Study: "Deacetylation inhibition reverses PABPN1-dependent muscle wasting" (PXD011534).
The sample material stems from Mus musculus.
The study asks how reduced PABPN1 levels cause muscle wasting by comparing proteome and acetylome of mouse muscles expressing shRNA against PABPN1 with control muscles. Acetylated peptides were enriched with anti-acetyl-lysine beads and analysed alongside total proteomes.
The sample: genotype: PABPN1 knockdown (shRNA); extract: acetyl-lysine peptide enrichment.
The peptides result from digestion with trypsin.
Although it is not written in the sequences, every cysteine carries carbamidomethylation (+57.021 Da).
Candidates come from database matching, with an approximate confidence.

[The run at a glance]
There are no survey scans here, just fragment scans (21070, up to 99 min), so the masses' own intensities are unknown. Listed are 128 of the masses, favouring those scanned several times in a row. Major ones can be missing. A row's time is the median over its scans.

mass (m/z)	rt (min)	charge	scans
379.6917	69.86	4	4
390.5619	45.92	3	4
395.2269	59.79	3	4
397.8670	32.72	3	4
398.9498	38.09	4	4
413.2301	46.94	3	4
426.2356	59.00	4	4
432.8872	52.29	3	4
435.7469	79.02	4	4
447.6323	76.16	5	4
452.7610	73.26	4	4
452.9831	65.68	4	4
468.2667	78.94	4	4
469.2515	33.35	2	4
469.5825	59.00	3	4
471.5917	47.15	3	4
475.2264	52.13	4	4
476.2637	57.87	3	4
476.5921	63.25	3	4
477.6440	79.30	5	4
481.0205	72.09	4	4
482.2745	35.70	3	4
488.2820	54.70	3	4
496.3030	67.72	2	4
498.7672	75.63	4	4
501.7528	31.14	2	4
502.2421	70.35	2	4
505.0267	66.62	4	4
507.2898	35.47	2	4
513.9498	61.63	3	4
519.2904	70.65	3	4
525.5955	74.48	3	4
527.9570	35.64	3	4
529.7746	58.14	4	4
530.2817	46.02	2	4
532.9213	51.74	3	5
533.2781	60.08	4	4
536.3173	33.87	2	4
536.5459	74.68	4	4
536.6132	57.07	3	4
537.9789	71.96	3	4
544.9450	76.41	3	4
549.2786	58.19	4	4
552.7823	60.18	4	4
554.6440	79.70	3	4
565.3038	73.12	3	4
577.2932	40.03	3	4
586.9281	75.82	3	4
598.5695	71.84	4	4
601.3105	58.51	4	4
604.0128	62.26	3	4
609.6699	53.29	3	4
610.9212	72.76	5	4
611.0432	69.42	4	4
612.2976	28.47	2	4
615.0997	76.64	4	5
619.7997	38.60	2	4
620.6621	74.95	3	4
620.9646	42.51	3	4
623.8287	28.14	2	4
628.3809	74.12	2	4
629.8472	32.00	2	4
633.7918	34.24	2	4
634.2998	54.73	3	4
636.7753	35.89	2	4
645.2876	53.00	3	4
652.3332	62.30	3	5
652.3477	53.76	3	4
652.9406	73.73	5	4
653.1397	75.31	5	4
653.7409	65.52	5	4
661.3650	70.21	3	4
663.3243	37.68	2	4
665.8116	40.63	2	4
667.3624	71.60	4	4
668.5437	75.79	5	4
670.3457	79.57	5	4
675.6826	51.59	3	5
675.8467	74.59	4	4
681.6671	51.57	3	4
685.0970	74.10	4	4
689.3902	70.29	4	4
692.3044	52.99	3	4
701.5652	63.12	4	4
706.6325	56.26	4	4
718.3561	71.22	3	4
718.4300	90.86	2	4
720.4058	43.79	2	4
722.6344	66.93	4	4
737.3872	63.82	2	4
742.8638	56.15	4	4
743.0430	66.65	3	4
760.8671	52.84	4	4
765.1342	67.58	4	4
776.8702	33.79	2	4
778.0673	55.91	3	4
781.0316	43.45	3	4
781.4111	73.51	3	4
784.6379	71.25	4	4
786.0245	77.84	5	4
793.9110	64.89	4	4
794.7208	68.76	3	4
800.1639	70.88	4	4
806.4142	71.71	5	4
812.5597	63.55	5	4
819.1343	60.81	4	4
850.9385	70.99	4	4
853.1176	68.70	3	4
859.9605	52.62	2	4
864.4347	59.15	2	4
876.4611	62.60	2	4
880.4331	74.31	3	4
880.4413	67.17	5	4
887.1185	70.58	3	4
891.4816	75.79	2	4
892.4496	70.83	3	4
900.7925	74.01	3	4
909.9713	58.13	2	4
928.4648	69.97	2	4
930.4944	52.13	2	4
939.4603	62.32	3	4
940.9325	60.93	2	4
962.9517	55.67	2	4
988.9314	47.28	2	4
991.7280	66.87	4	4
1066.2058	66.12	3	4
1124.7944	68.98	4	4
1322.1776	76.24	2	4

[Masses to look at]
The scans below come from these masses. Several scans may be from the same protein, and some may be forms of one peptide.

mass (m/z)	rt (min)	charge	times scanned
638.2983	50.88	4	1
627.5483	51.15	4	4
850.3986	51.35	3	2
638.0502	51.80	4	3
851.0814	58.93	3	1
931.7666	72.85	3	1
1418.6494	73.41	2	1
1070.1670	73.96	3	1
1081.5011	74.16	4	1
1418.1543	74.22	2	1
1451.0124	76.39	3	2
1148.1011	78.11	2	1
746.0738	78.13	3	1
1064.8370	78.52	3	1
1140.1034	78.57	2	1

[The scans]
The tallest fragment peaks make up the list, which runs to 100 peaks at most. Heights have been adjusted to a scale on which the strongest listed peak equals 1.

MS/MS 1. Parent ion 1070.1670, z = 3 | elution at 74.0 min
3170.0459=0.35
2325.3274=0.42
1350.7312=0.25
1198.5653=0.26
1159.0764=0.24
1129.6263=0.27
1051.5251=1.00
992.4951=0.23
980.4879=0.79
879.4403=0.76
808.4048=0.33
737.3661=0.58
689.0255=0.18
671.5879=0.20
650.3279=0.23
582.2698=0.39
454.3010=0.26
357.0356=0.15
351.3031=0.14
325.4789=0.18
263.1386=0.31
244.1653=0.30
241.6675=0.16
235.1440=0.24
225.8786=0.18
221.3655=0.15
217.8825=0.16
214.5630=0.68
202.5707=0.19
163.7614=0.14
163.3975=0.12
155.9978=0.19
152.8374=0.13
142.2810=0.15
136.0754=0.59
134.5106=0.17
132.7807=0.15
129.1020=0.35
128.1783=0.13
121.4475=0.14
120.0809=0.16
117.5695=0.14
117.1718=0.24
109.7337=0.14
Top candidate: DIKEK[Acetyl]LCYVALDFENEM[Oxidation]ATAASSSSLEK selected as M+1 - 0.30; else DIK[Acetyl]EKLCYVALDFEN[Deamidated]EM[Oxidation]ATAASSSSLEK - 0.30; else DIK[Acetyl]EKLCYVALDFENEM[Oxidation]ATAASSSSLEK selected as M+1 - 0.25
Protein: Actin, alpha skeletal muscle (Acta1, P68134) (or a close relative)
Marked peaks (top candidate): 120.0809 is immonium F; 129.1020 is y1-H2O; 136.0754 is immonium Y; 650.3279 is y6; 737.3661 is y7; 808.4048 is y8; 879.4403 is y9; 980.4879 is y10; 1051.5251 is y11; 1198.5653 is y12

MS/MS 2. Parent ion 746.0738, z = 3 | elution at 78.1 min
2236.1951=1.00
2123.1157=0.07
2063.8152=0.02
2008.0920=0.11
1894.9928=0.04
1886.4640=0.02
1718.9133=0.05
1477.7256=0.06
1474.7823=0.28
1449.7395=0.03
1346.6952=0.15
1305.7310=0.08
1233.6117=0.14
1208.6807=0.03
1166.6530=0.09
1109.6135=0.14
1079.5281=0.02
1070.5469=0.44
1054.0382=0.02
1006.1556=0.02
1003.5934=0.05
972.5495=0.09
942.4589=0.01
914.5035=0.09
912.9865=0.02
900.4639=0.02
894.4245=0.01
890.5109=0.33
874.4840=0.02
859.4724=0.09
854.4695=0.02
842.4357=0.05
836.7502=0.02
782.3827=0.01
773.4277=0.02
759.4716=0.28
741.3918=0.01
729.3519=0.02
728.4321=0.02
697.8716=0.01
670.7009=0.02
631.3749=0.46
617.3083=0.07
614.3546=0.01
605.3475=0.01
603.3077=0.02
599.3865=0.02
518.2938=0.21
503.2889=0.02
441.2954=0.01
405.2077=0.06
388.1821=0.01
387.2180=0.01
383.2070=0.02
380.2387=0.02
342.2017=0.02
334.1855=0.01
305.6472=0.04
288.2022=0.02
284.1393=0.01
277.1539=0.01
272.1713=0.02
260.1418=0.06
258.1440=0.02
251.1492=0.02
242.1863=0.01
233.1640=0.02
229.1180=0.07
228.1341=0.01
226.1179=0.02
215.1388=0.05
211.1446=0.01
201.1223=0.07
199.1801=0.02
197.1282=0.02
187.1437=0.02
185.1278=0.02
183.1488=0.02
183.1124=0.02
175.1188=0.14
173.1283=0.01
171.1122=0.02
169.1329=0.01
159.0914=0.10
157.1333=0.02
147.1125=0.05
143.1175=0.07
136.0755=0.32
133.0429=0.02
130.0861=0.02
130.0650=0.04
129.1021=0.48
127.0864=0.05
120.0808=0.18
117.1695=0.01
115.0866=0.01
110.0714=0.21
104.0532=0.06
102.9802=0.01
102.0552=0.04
Top candidate: LDLAGRDLTDYLMKILTER - 0.90
Protein: Actin, alpha skeletal muscle (Acta1, P68134) (or a close relative)
Marked peaks: 102.0552 is immonium E; 104.0532 is immonium M; 136.0755 is immonium Y; 157.1333 is int. LA-CO; 175.1188 is y1; 185.1278 is int. LA; 187.1437 is int. LT-CO; 197.1282 is int. LT-H2O; 201.1223 is a2; 215.1388 is int. LT; 229.1180 is b2; 242.1863 is int. KI; 260.1418 is int. MK; 277.1539 is int. YL; 342.2017 is b3; 380.2387 is y6^2; 388.1821 is y3-NH3; 405.2077 is y3; 518.2938 is y4; 614.3546 is y5-NH3; 617.3083 is b11^2; 631.3749 is y5; 741.3918 is b7; 759.4716 is y6; 854.4695 is b8; 890.5109 is y7; 1003.5934 is y8; 1070.5469 is b10; 1166.6530 is y9; 1233.6117 is b11; 1346.6952 is b12; 1449.7395 is a13; 1477.7256 is b13; 1718.9133 is b15; 1894.9928 is y16; 2008.0920 is y17; 2123.1157 is y18; 2236.1951 is precursor

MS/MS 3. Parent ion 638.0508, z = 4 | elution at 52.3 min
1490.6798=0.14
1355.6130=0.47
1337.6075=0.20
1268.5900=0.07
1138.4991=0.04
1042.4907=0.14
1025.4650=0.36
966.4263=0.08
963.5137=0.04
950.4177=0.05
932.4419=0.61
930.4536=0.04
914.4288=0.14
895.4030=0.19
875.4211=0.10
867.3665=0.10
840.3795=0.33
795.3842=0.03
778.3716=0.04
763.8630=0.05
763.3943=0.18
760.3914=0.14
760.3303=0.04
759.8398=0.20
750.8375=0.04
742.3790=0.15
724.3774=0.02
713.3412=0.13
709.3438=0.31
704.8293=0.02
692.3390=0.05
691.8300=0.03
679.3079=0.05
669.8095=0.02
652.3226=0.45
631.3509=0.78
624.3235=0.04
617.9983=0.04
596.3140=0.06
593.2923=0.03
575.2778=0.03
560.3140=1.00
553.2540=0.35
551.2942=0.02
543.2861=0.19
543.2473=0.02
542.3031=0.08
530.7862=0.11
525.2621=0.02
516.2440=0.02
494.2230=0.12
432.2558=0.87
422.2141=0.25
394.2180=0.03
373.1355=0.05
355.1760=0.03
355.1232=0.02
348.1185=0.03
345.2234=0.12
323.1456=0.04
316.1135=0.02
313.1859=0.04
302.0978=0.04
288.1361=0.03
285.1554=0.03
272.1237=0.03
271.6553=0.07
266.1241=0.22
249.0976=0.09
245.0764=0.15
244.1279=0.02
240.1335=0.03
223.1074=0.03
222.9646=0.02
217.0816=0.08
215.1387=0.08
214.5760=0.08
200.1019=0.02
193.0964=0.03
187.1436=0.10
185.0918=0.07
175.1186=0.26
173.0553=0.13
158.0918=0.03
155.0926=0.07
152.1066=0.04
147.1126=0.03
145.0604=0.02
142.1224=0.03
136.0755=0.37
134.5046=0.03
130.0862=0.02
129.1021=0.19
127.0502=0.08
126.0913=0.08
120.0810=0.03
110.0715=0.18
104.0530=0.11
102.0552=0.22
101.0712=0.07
Top candidate: HQGVMVGMGQKDSYVGDEAQSK[Acetyl]R - 0.99
Protein: Actin, alpha skeletal muscle (Acta1, P68134) (or a close relative)
Marked peaks: 101.0712 is immonium Q; 102.0552 is immonium E; 104.0530 is immonium M; 110.0715 is immonium H; 126.0913 is immonium K(ac)-NH3; 136.0755 is immonium Y; 145.0604 is int. GD-CO; 158.0918 is y1-NH3; 173.0553 is int. GD; 175.1186 is y1; 200.1019 is int. AQ; 217.0816 is int. DE-CO; 244.1279 is int. KD; 245.0764 is int. DE; 249.0976 is b2-NH3; 266.1241 is b2; 271.6553 is y4-H2O^2; 272.1237 is int. VGD; 285.1554 is int. QGV; 288.1361 is int. GVM; 302.0978 is int. GDE; 316.1135 is int. DEA; 323.1456 is b3; 345.2234 is y2; 355.1760 is b7^2; 373.1355 is int. GDEA; 394.2180 is a4; 422.2141 is b4; 432.2558 is y3; 494.2230 is int. KDSY; 525.2621 is a5; 542.3031 is y4-H2O; 543.2861 is y4-NH3; 553.2540 is b5; 560.3140 is y4; 624.3235 is a6; 631.3509 is y5; 652.3226 is b6; 709.3438 is b7; 742.3790 is y6-H2O; 750.8375 is b14-H2O^2; 759.8398 is b14^2; 760.3914 is y6; 840.3795 is b8; 875.4211 is y7; 895.4030 is b17^2; 914.4288 is y8-H2O; 932.4419 is y8; 1025.4650 is b10; 1268.5900 is b12; 1337.6075 is b13-H2O; 1355.6130 is b13

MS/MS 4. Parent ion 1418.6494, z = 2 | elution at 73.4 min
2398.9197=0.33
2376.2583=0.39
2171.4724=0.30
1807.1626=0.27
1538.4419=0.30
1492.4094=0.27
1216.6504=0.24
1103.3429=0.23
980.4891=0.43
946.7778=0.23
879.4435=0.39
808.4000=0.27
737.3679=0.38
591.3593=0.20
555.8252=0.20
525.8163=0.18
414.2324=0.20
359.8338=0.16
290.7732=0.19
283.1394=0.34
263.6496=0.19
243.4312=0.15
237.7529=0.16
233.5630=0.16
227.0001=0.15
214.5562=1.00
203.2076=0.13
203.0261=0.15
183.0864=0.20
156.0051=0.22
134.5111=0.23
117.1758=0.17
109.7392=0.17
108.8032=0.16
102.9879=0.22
Top candidate: EK[Acetyl]LCYVALDFENEMATAASSSSLEK selected as M+1 - 0.40; else EK[Acetyl]LCYVALDFEN[Deamidated]EMATAASSSSLEK - 0.15
The extra dalton could be deamidation or an isotope peak.
Protein: Actin, alpha skeletal muscle (Acta1, P68134) (or a close relative), if the peptide is right
Marked peaks (top candidate): 737.3679 is y7; 808.4000 is y8; 879.4435 is y9; 980.4891 is y10

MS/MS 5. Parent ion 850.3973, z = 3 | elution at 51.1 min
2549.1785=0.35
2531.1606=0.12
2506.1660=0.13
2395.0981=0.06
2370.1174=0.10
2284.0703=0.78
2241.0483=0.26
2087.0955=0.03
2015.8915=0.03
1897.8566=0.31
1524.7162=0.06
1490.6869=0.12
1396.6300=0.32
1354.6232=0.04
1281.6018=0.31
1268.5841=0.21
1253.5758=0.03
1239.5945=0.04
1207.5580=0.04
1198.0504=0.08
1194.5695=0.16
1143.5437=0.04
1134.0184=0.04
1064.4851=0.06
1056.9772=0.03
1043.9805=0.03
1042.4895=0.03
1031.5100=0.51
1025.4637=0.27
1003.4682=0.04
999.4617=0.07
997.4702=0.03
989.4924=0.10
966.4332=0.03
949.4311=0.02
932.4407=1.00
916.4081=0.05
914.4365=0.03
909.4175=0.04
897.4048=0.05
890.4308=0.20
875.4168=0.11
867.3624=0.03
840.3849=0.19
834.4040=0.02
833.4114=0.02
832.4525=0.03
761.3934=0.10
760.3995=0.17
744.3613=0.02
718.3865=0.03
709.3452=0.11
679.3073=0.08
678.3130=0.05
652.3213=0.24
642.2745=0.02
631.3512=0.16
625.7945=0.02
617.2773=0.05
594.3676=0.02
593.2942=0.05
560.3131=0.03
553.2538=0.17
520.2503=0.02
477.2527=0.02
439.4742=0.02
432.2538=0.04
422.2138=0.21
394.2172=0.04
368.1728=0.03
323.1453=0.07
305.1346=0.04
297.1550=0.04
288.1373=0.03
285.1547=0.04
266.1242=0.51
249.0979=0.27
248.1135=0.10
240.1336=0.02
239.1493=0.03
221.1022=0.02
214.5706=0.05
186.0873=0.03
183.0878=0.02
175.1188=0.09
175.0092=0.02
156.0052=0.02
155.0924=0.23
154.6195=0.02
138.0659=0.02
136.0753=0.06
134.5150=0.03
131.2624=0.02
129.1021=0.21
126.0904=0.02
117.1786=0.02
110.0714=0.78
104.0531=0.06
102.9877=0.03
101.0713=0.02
The same neutral mass as scan 3, in a different charge state. Shared peaks include that scan's b12, y1, y3, y4, y5, y6, y7 and y8.
Top candidate: HQGVMVGMGQKDSYVGDEAQSK[Acetyl]R - 0.99
Protein: Actin, alpha skeletal muscle (Acta1, P68134) (or a close relative)
Marked peaks: 101.0713 is immonium Q; 104.0531 is immonium M; 110.0714 is immonium H; 126.0904 is immonium K(ac)-NH3; 136.0753 is immonium Y; 175.1188 is y1; 186.0873 is int. QG; 248.1135 is b2-H2O; 249.0979 is b2-NH3; 266.1242 is b2; 285.1547 is int. QGV; 288.1373 is int. GVM; 305.1346 is b3-H2O; 323.1453 is b3; 394.2172 is a4; 422.2138 is b4; 432.2538 is y3; 553.2538 is b5; 560.3131 is y4; 625.7945 is b12-H2O^2; 631.3512 is y5; 652.3213 is b6; 678.3130 is b13^2; 709.3452 is b7; 760.3995 is y6; 840.3849 is b8; 875.4168 is y7; 897.4048 is b9; 914.4365 is y8-H2O; 932.4407 is y8; 949.4311 is y17^2; 997.4702 is a10; 1025.4637 is b10; 1031.5100 is y9; 1064.4851 is y19^2; 1134.0184 is y21-NH3^2; 1194.5695 is y10; 1198.0504 is y22-NH3^2; 1268.5841 is b12; 1281.6018 is y11; 1396.6300 is y12; 1524.7162 is y13; 1897.8566 is y17; 2284.0703 is y21; 2395.0981 is y22-NH3; 2549.1785 is precursor

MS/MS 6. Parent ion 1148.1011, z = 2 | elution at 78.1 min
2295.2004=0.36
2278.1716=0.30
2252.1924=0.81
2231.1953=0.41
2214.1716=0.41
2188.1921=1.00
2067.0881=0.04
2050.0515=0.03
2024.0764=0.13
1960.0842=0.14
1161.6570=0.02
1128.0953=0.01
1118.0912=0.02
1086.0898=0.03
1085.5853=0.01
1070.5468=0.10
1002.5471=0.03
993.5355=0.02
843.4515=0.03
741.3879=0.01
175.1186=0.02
Top candidate: LDLAGRDLTDYLM[Oxidation]K[Acetyl]ILTER selected as M+1 - 0.60
Protein: Actin, alpha skeletal muscle (Acta1, P68134) (or a close relative), if the peptide is right
Marked peaks: 175.1186 is y1; 741.3879 is b7; 1070.5468 is b10

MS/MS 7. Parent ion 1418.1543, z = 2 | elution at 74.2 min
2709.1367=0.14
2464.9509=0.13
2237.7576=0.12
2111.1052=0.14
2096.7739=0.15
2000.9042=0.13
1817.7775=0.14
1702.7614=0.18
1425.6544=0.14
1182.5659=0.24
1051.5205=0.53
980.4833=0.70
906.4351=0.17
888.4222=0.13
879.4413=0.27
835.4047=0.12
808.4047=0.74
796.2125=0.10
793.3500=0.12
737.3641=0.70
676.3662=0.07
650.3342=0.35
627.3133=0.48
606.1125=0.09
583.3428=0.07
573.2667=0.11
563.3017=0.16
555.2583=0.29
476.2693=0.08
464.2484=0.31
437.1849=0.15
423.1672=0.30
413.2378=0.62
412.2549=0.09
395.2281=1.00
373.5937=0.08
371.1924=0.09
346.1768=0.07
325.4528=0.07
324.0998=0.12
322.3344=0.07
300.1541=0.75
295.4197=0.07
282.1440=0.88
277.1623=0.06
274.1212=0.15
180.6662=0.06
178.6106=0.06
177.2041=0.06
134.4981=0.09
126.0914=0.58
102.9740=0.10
Top candidate: EK[Acetyl]LCYVALDFENEMATAASSSSLEK - 0.99
Protein: Actin, alpha skeletal muscle (Acta1, P68134) (or a close relative)
Marked peaks: 126.0914 is immonium K(ac)-NH3; 274.1212 is int. LC; 282.1440 is b2-H2O; 300.1541 is b2; 324.0998 is int. CY; 395.2281 is b3-H2O; 413.2378 is b3; 423.1672 is int. CYV; 437.1849 is int. LCY; 476.2693 is y4; 555.2583 is b4-H2O; 563.3017 is y5; 573.2667 is b4; 650.3342 is y6; 737.3641 is y7; 808.4047 is y8; 835.4047 is b6; 879.4413 is y9; 888.4222 is b7-H2O; 906.4351 is b7; 980.4833 is y10; 1051.5205 is y11; 1182.5659 is y12; 1425.6544 is y14; 2000.9042 is y19

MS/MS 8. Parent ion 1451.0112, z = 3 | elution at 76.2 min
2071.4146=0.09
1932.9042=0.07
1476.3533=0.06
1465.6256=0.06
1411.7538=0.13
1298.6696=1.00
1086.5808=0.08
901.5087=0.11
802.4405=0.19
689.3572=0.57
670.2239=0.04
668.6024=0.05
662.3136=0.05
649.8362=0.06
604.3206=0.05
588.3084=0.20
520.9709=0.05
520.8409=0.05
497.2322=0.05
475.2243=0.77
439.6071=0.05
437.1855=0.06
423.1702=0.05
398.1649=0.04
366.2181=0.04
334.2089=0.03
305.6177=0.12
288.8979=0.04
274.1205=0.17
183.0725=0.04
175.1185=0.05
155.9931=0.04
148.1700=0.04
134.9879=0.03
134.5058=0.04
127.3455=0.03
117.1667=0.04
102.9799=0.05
Top candidate: LCYVALDFENEMATAASSSSLEK[Acetyl]SYELPDGQVITIGNER selected as M+1 - 0.45; else LCYVALDFEN[Deamidated]EMATAASSSSLEK[Acetyl]SYELPDGQVITIGNER - 0.45
The extra dalton could be deamidation or an isotope peak.
Protein: Actin, alpha skeletal muscle (Acta1, P68134) (or a close relative)
Marked peaks (top candidate): 175.1185 is y1; 274.1205 is b2; 398.1649 is int. PDGQ; 423.1702 is int. CYV; 437.1855 is b3; 475.2243 is y4; 497.2322 is int. PDGQV; 588.3084 is y5; 649.8362 is y12^2; 689.3572 is y6; 802.4405 is y7; 901.5087 is y8; 1086.5808 is y10; 1298.6696 is y12; 1411.7538 is y13

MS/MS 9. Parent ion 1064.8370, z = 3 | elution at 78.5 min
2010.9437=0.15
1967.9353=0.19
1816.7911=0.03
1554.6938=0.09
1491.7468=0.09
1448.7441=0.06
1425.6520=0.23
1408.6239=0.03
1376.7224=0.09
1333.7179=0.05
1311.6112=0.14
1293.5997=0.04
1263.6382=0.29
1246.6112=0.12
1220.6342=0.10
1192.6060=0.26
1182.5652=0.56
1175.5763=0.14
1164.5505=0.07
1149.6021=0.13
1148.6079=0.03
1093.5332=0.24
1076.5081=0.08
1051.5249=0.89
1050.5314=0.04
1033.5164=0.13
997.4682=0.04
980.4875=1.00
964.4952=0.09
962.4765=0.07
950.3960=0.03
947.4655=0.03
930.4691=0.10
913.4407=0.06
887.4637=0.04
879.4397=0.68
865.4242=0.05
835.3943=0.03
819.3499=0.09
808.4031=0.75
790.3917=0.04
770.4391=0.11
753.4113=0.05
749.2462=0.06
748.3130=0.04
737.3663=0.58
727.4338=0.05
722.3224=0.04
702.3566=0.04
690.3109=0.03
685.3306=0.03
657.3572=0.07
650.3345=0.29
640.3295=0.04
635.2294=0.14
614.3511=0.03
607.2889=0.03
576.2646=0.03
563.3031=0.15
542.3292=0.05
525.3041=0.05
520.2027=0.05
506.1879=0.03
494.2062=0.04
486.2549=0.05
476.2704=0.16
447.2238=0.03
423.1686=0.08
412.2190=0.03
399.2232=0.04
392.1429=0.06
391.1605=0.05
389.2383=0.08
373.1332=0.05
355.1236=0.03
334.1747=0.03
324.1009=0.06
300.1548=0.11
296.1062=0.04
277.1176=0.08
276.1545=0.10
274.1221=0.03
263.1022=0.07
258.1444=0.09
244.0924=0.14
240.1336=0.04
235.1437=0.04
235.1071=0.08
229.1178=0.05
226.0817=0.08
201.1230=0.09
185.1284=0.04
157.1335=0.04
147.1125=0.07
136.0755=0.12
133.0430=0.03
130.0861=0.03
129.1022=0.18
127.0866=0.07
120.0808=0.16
Against scan 7, the neutral mass is about 357.20 Da heavier. The peaks in common include that scan's y6, y7, y8, y9, y10, y11, y12 and y14. Shifted by that mass: that scan's b2 to 657.3572 (b5 here), b3 to 770.4391 (b6 here), b4 to 930.4691 (b7 here), b6 to 1192.6060 (b9 here), b7 to 1263.6382 (b10 here).
Top candidate: DIKEK[Carbamyl]LCYVALDFENEMATAASSSSLEK - 0.85
Protein: Actin, alpha skeletal muscle (Acta1, P68134) (or a close relative)
Marked peaks: 120.0808 is immonium F; 129.1022 is y1-H2O; 130.0861 is y1-NH3; 133.0430 is immonium C(cam); 136.0755 is immonium Y; 147.1125 is y1; 157.1335 is int. AL-CO; 185.1284 is int. AL; 201.1230 is a2; 226.0817 is int. EN-H2O; 229.1178 is b2; 235.1071 is int. DF-CO; 244.0924 is int. EN; 258.1444 is y2-H2O; 263.1022 is int. DF; 274.1221 is int. LC; 276.1545 is y2; 277.1176 is int. FE; 296.1062 is int. CY-CO; 300.1548 is int. ALD; 324.1009 is int. CY; 334.1747 is int. YVA; 355.1236 is int. ENE-H2O; 373.1332 is int. ENE; 389.2383 is y3; 391.1605 is int. FEN; 392.1429 is int. DFE; 399.2232 is int. VALD; 423.1686 is int. CYV; 447.2238 is int. ALDF; 476.2704 is y4; 486.2549 is b4; 494.2062 is int. CYVA; 506.1879 is int. DFEN; 520.2027 is int. FENE; 542.3292 is int. IKEK[Carbamyl]; 563.3031 is y5; 640.3295 is b5-NH3; 650.3345 is y6; 657.3572 is b5; 737.3663 is y7; 753.4113 is b6-NH3; 770.4391 is b6; 790.3917 is y8-H2O; 808.4031 is y8; 879.4397 is y9; 913.4407 is b7-NH3; 930.4691 is b7; 962.4765 is y10-H2O; 980.4875 is y10; 997.4682 is b16-NH3^2; 1033.5164 is y11-H2O; 1051.5249 is y11; 1076.5081 is b8-NH3; 1093.5332 is b8; 1164.5505 is y12-H2O; 1175.5763 is b9-NH3; 1182.5652 is y12; 1192.6060 is b9; 1246.6112 is b10-NH3; 1263.6382 is b10; 1293.5997 is y13-H2O; 1311.6112 is y13; 1376.7224 is b11; 1408.6239 is y14-NH3; 1425.6520 is y14; 1491.7468 is b12; 1554.6938 is y15; 1816.7911 is y17; 2010.9437 is b16

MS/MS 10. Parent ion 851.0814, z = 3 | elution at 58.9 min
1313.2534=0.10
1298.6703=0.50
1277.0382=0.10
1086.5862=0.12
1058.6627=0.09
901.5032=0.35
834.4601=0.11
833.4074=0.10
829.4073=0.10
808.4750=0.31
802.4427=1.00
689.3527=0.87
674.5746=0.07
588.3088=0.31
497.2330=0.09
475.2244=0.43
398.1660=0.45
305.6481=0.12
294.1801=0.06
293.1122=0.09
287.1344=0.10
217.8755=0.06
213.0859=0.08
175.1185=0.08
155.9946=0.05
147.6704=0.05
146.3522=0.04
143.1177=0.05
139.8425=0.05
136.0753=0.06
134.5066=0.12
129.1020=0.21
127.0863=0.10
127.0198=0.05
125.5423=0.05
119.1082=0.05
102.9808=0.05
Top candidate: SSSSLEK[Acetyl]SYELPDGQVITIGNER - 0.90
Protein: Actin, alpha skeletal muscle (Acta1, P68134) (or a close relative)
Marked peaks: 136.0753 is immonium Y; 143.1177 is immonium K(ac); 175.1185 is y1; 213.0859 is int. PD; 287.1344 is y2-NH3; 293.1122 is int. YE; 398.1660 is int. PDGQ; 475.2244 is y4; 497.2330 is b9-H2O^2; 588.3088 is y5; 689.3527 is y6; 802.4427 is y7; 901.5032 is y8; 1086.5862 is y10; 1298.6703 is y12

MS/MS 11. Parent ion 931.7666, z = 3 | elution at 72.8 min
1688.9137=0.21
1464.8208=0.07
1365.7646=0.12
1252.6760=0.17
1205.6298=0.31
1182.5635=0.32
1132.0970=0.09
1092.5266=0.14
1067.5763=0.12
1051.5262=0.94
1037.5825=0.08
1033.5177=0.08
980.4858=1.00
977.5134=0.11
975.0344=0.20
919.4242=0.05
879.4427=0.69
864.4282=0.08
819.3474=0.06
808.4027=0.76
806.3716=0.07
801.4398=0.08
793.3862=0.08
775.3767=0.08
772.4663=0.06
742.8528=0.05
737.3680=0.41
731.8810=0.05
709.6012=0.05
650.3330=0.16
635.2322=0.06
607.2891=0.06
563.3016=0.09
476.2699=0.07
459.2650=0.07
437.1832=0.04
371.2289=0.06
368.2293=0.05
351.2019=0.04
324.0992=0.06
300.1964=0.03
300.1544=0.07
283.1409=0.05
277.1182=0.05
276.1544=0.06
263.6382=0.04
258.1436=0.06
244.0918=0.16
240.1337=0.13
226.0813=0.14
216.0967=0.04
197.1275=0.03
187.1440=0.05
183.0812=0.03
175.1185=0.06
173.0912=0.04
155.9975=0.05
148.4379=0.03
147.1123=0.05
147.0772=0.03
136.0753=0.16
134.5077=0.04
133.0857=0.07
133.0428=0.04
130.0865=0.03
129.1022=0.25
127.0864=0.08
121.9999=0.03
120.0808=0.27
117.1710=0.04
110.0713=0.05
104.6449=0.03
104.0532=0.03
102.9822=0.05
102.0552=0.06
Against scan 7, the neutral mass is about 42.02 Da lighter. Shared peaks include that scan's y5, y6, y7, y8, y9, y10, y11 and y12. Shifted by that mass: that scan's b2 to 258.1436, b3 to 371.2289, b6 to 793.3862, b7 to 864.4282.
Top candidate: EKLCYVALDFENEMATAASSSSLEK - 0.99
Protein: Actin, alpha skeletal muscle (Acta1, P68134) (or a close relative)
Marked peaks: 102.0552 is a1; 104.0532 is immonium M; 120.0808 is immonium F; 129.1022 is y1-H2O; 130.0865 is y1-NH3; 133.0428 is immonium C(cam); 136.0753 is immonium Y; 147.1123 is y1; 173.0912 is int. AT; 216.0967 is int. EN-CO; 226.0813 is int. EN-H2O; 240.1337 is b2-H2O; 244.0918 is int. EN; 258.1436 is b2; 276.1544 is y2; 277.1182 is int. FE; 300.1544 is int. ALD; 324.0992 is int. CY; 371.2289 is b3; 437.1832 is int. LCY; 476.2699 is y4; 563.3016 is y5; 650.3330 is y6; 737.3680 is y7; 775.3767 is b6-H2O; 793.3862 is b6; 806.3716 is b13^2; 808.4027 is y8; 864.4282 is b7; 879.4427 is y9; 977.5134 is b8; 980.4858 is y10; 1033.5177 is y11-H2O; 1051.5262 is y11; 1092.5266 is b9; 1182.5635 is y12

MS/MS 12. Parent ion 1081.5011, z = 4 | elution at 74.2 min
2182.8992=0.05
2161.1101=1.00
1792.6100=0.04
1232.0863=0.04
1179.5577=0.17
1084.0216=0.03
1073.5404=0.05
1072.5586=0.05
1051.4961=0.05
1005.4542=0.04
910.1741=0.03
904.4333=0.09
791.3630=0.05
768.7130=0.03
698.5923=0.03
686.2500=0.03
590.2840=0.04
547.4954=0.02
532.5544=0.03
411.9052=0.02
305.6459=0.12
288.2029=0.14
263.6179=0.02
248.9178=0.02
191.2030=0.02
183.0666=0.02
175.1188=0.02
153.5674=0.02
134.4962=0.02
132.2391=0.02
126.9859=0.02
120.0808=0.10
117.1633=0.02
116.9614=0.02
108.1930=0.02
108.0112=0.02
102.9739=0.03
Top candidate: FRCPETLFQPSFIGMESAGIHETTYNSIM[Oxidation]K[Acetyl]CDIDIR selected as M+1 - 0.30; else FRCPETLFQPSFIGM[Oxidation]ESAGIHETTYNSIMK[Acetyl]CDIDIR selected as M+1 - 0.15; else FRCPETLFQPSFIGMESAGIHETTYN[Deamidated]SIM[Oxidation]K[Acetyl]CDIDIR - 0.05; else FRCPETLFQP[Oxidation]SFIGMESAGIHETTYNSIMK[Acetyl]CDIDIR selected as M+1 - 0.05
Protein: Actin, alpha skeletal muscle (Acta1, P68134) (or a close relative), if the peptide is right
Marked peaks (top candidate): 120.0808 is immonium F; 175.1188 is y1; 288.2029 is y2; 590.2840 is b9^2; 791.3630 is b6; 904.4333 is b7; 1005.4542 is b26^3; 1051.4961 is b8; 1084.0216 is y17^2; 1179.5577 is b9

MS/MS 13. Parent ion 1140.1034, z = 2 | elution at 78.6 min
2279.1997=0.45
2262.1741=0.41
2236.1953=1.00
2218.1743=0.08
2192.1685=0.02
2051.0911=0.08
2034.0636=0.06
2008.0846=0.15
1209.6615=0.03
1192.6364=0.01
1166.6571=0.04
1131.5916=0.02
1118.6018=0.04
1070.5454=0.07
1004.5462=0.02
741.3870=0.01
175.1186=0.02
Top candidate: LDLAGRDLTDYLMK[Carbamyl]ILTER - 0.35
Protein: Actin, alpha skeletal muscle (Acta1, P68134) (or a close relative), if the peptide is right
Marked peaks: 175.1186 is y1; 741.3870 is b7; 1070.5454 is b10; 1131.5916 is precursor-NH3^2; 1192.6364 is y9-NH3; 1209.6615 is y9; 2034.0636 is y17-NH3; 2051.0911 is y17; 2279.1997 is precursor

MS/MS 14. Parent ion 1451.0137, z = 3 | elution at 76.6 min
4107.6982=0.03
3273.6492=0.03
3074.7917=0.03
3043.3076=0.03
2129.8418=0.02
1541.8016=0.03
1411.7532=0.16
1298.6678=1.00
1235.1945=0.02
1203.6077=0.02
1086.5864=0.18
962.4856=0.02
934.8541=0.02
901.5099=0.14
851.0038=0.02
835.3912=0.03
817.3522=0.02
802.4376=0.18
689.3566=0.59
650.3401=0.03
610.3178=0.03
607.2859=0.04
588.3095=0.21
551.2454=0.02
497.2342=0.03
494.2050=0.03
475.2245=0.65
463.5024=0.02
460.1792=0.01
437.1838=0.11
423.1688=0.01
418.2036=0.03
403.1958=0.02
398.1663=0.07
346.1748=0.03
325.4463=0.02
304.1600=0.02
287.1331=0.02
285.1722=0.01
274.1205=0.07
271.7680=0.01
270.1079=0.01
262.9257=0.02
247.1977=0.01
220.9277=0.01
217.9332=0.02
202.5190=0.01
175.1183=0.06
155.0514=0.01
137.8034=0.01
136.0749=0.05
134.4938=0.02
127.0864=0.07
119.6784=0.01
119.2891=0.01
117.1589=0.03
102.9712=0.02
Top candidate: LCYVALDFENEMATAASSSSLEK[Acetyl]SYELPDGQVITIGNER selected as M+1 - 0.75; else LCYVALDFEN[Deamidated]EMATAASSSSLEK[Acetyl]SYELPDGQVITIGNER - 0.15
The extra dalton could be deamidation or an isotope peak.
Protein: Actin, alpha skeletal muscle (Acta1, P68134) (or a close relative)
Marked peaks (top candidate): 136.0749 is immonium Y; 175.1183 is y1; 270.1079 is int. PDG; 274.1205 is b2; 287.1331 is y2-NH3; 304.1600 is y2; 398.1663 is int. PDGQ; 418.2036 is y3; 423.1688 is int. CYV; 437.1838 is b3; 475.2245 is y4; 494.2050 is int. CYVA; 497.2342 is int. PDGQV; 588.3095 is y5; 607.2859 is b5; 610.3178 is int. PDGQVI; 689.3566 is y6; 802.4376 is y7; 835.3912 is b7; 901.5099 is y8; 1086.5864 is y10; 1298.6678 is y12; 1411.7532 is y13

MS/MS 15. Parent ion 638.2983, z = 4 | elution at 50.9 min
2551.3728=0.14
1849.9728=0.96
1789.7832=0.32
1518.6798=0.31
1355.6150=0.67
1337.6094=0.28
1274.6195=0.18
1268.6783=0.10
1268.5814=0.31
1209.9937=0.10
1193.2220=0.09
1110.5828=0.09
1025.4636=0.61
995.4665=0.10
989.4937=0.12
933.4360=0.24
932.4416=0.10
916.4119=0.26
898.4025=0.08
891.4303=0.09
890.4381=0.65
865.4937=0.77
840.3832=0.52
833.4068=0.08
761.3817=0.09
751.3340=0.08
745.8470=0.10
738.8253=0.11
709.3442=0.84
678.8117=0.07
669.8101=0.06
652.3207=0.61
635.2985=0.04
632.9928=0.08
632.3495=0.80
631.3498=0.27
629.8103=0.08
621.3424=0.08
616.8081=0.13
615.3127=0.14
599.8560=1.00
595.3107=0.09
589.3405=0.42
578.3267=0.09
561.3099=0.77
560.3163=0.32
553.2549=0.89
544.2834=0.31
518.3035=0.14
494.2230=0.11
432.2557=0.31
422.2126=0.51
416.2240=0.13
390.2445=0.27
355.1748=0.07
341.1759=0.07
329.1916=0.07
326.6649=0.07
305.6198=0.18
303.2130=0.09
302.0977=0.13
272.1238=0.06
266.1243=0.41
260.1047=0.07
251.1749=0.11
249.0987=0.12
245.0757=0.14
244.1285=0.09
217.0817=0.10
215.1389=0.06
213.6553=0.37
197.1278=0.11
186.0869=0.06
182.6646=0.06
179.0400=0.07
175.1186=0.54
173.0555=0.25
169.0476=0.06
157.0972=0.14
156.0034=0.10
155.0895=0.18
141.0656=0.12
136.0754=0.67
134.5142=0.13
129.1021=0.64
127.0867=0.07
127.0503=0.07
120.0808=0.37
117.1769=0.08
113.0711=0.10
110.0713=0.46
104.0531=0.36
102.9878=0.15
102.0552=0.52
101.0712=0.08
Top candidate: no reliable match

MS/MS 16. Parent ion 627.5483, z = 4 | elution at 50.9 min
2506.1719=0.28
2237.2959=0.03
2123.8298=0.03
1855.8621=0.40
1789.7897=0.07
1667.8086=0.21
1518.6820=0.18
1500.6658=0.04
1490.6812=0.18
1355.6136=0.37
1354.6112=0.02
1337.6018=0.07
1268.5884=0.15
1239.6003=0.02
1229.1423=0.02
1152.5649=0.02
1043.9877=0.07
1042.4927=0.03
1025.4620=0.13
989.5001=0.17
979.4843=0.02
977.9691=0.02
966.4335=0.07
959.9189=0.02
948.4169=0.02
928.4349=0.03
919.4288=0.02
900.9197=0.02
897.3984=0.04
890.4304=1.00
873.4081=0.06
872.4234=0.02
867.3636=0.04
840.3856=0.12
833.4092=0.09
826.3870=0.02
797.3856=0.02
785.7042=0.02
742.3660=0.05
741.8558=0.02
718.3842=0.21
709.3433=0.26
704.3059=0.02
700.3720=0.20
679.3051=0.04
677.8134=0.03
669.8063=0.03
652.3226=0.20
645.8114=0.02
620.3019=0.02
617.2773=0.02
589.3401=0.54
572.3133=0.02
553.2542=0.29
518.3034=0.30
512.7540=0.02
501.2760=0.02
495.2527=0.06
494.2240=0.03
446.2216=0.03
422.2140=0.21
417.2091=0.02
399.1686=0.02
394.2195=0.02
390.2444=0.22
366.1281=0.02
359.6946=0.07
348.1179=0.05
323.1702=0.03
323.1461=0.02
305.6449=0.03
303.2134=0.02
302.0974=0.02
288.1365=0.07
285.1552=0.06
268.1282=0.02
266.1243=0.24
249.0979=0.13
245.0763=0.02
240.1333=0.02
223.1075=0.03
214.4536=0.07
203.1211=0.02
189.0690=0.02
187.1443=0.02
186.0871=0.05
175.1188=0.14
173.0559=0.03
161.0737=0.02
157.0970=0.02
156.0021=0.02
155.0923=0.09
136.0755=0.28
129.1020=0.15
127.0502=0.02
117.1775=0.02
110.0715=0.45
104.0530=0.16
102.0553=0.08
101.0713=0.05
Against scan 5, this peptide measures about 42.01 Da lighter. Shared peaks include that scan's b5, b6, b7, b8, b9, b10, b12 and y1. Moved by the same mass: scan 5's y3 to 390.2444, y4 to 518.3034, y5 to 589.3401, y6 to 718.3842, y7 to 833.4092.
Top candidate: HQGVMVGMGQKDSYVGDEAQSKR - 0.99
Protein: Actin, alpha skeletal muscle (Acta1, P68134) (or a close relative)
Marked peaks: 101.0713 is immonium Q; 102.0553 is immonium E; 104.0530 is immonium M; 110.0715 is immonium H; 129.1020 is int. GV-CO; 136.0755 is immonium Y; 157.0970 is int. GV; 161.0737 is int. GM-CO; 173.0559 is int. GD; 175.1188 is y1; 186.0871 is int. QG; 189.0690 is int. GM; 240.1333 is y6^3; 245.0763 is int. DE; 249.0979 is b2-NH3; 266.1243 is b2; 268.1282 is b5-H2O^2; 285.1552 is int. QGV; 288.1365 is int. GVM; 302.0974 is int. GDE; 303.2134 is y2; 323.1461 is b3; 348.1179 is int. DSY-H2O; 359.6946 is y6^2; 366.1281 is int. DSY; 390.2444 is y3; 394.2195 is a4; 417.2091 is y7^2; 422.2140 is b4; 494.2240 is int. KDSY; 495.2527 is y9^2; 501.2760 is y4-NH3; 518.3034 is y4; 553.2542 is b5; 572.3133 is y5-NH3; 589.3401 is y5; 620.3019 is y11^2; 652.3226 is b6; 669.8063 is b13-NH3^2; 677.8134 is y12^2; 700.3720 is y6-H2O; 709.3433 is b7; 718.3842 is y6; 741.8558 is y13^2; 797.3856 is y14-NH3^2; 833.4092 is y7; 840.3856 is b8; 872.4234 is y8-H2O; 873.4081 is y8-NH3; 890.4304 is y8; 897.3984 is b9; 919.4288 is y17-H2O^2; 928.4349 is y17^2; 959.9189 is b18^2; 977.9691 is y18^2; 989.5001 is y9; 1025.4620 is b10; 1152.5649 is y10; 1239.6003 is y11; 1268.5884 is b12; 1337.6018 is b13-H2O; 1354.6112 is y12; 1355.6136 is b13; 1490.6812 is a14; 1500.6658 is b14-H2O; 1518.6820 is b14; 1667.8086 is y15; 1789.7897 is b17; 1855.8621 is y17

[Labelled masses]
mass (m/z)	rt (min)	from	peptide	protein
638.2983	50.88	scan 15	unknown	-
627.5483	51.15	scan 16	HQGVMVGMGQKDSYVGDEAQSKR	Acta1 (or a close relative)
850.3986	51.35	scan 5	HQGVMVGMGQKDSYVGDEAQSK[Acetyl]R	Acta1 (or a close relative)
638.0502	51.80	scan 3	HQGVMVGMGQKDSYVGDEAQSK[Acetyl]R	Acta1 (or a close relative)
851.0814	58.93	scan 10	SSSSLEK[Acetyl]SYELPDGQVITIGNER	Acta1 (or a close relative)
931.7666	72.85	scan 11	EKLCYVALDFENEMATAASSSSLEK	Acta1 (or a close relative)
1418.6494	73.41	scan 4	EK[Acetyl]LCYVALDFENEMATAASSSSLEK selected as M+1 (only a guess)	Acta1 (or a close relative), if the peptide is right
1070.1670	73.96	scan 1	DIKEK[Acetyl]LCYVALDFENEM[Oxidation]ATAASSSSLEK selected as M+1 (modification uncertain)	Acta1 (or a close relative)
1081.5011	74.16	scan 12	FRCPETLFQPSFIGMESAGIHETTYNSIM[Oxidation]K[Acetyl]CDIDIR selected as M+1 (only a guess)	Acta1 (or a close relative), if the peptide is right
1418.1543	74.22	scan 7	EK[Acetyl]LCYVALDFENEMATAASSSSLEK	Acta1 (or a close relative)
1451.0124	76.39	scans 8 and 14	LCYVALDFENEMATAASSSSLEK[Acetyl]SYELPDGQVITIGNER selected as M+1 (uncertain)	Acta1 (or a close relative)
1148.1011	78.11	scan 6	LDLAGRDLTDYLM[Oxidation]K[Acetyl]ILTER selected as M+1 (uncertain)	Acta1 (or a close relative), if the peptide is right
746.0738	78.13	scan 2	LDLAGRDLTDYLMKILTER	Acta1 (or a close relative)
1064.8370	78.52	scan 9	DIKEK[Carbamyl]LCYVALDFENEMATAASSSSLEK	Acta1 (or a close relative)
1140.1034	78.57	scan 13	LDLAGRDLTDYLMK[Carbamyl]ILTER (only a guess)	Acta1 (or a close relative), if the peptide is right

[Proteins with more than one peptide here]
- Scans 1, 2, 3, 5, 7, 8, 9, 10, 11, 14 and 16: 6 peptides of Actin, alpha skeletal muscle (Acta1, P68134). These scans cover residues 42-64, 180-198 and 213-256 of its 377 residues. Each could also come from a close relative. Scans 4, 6, 12 and 13 may belong here too.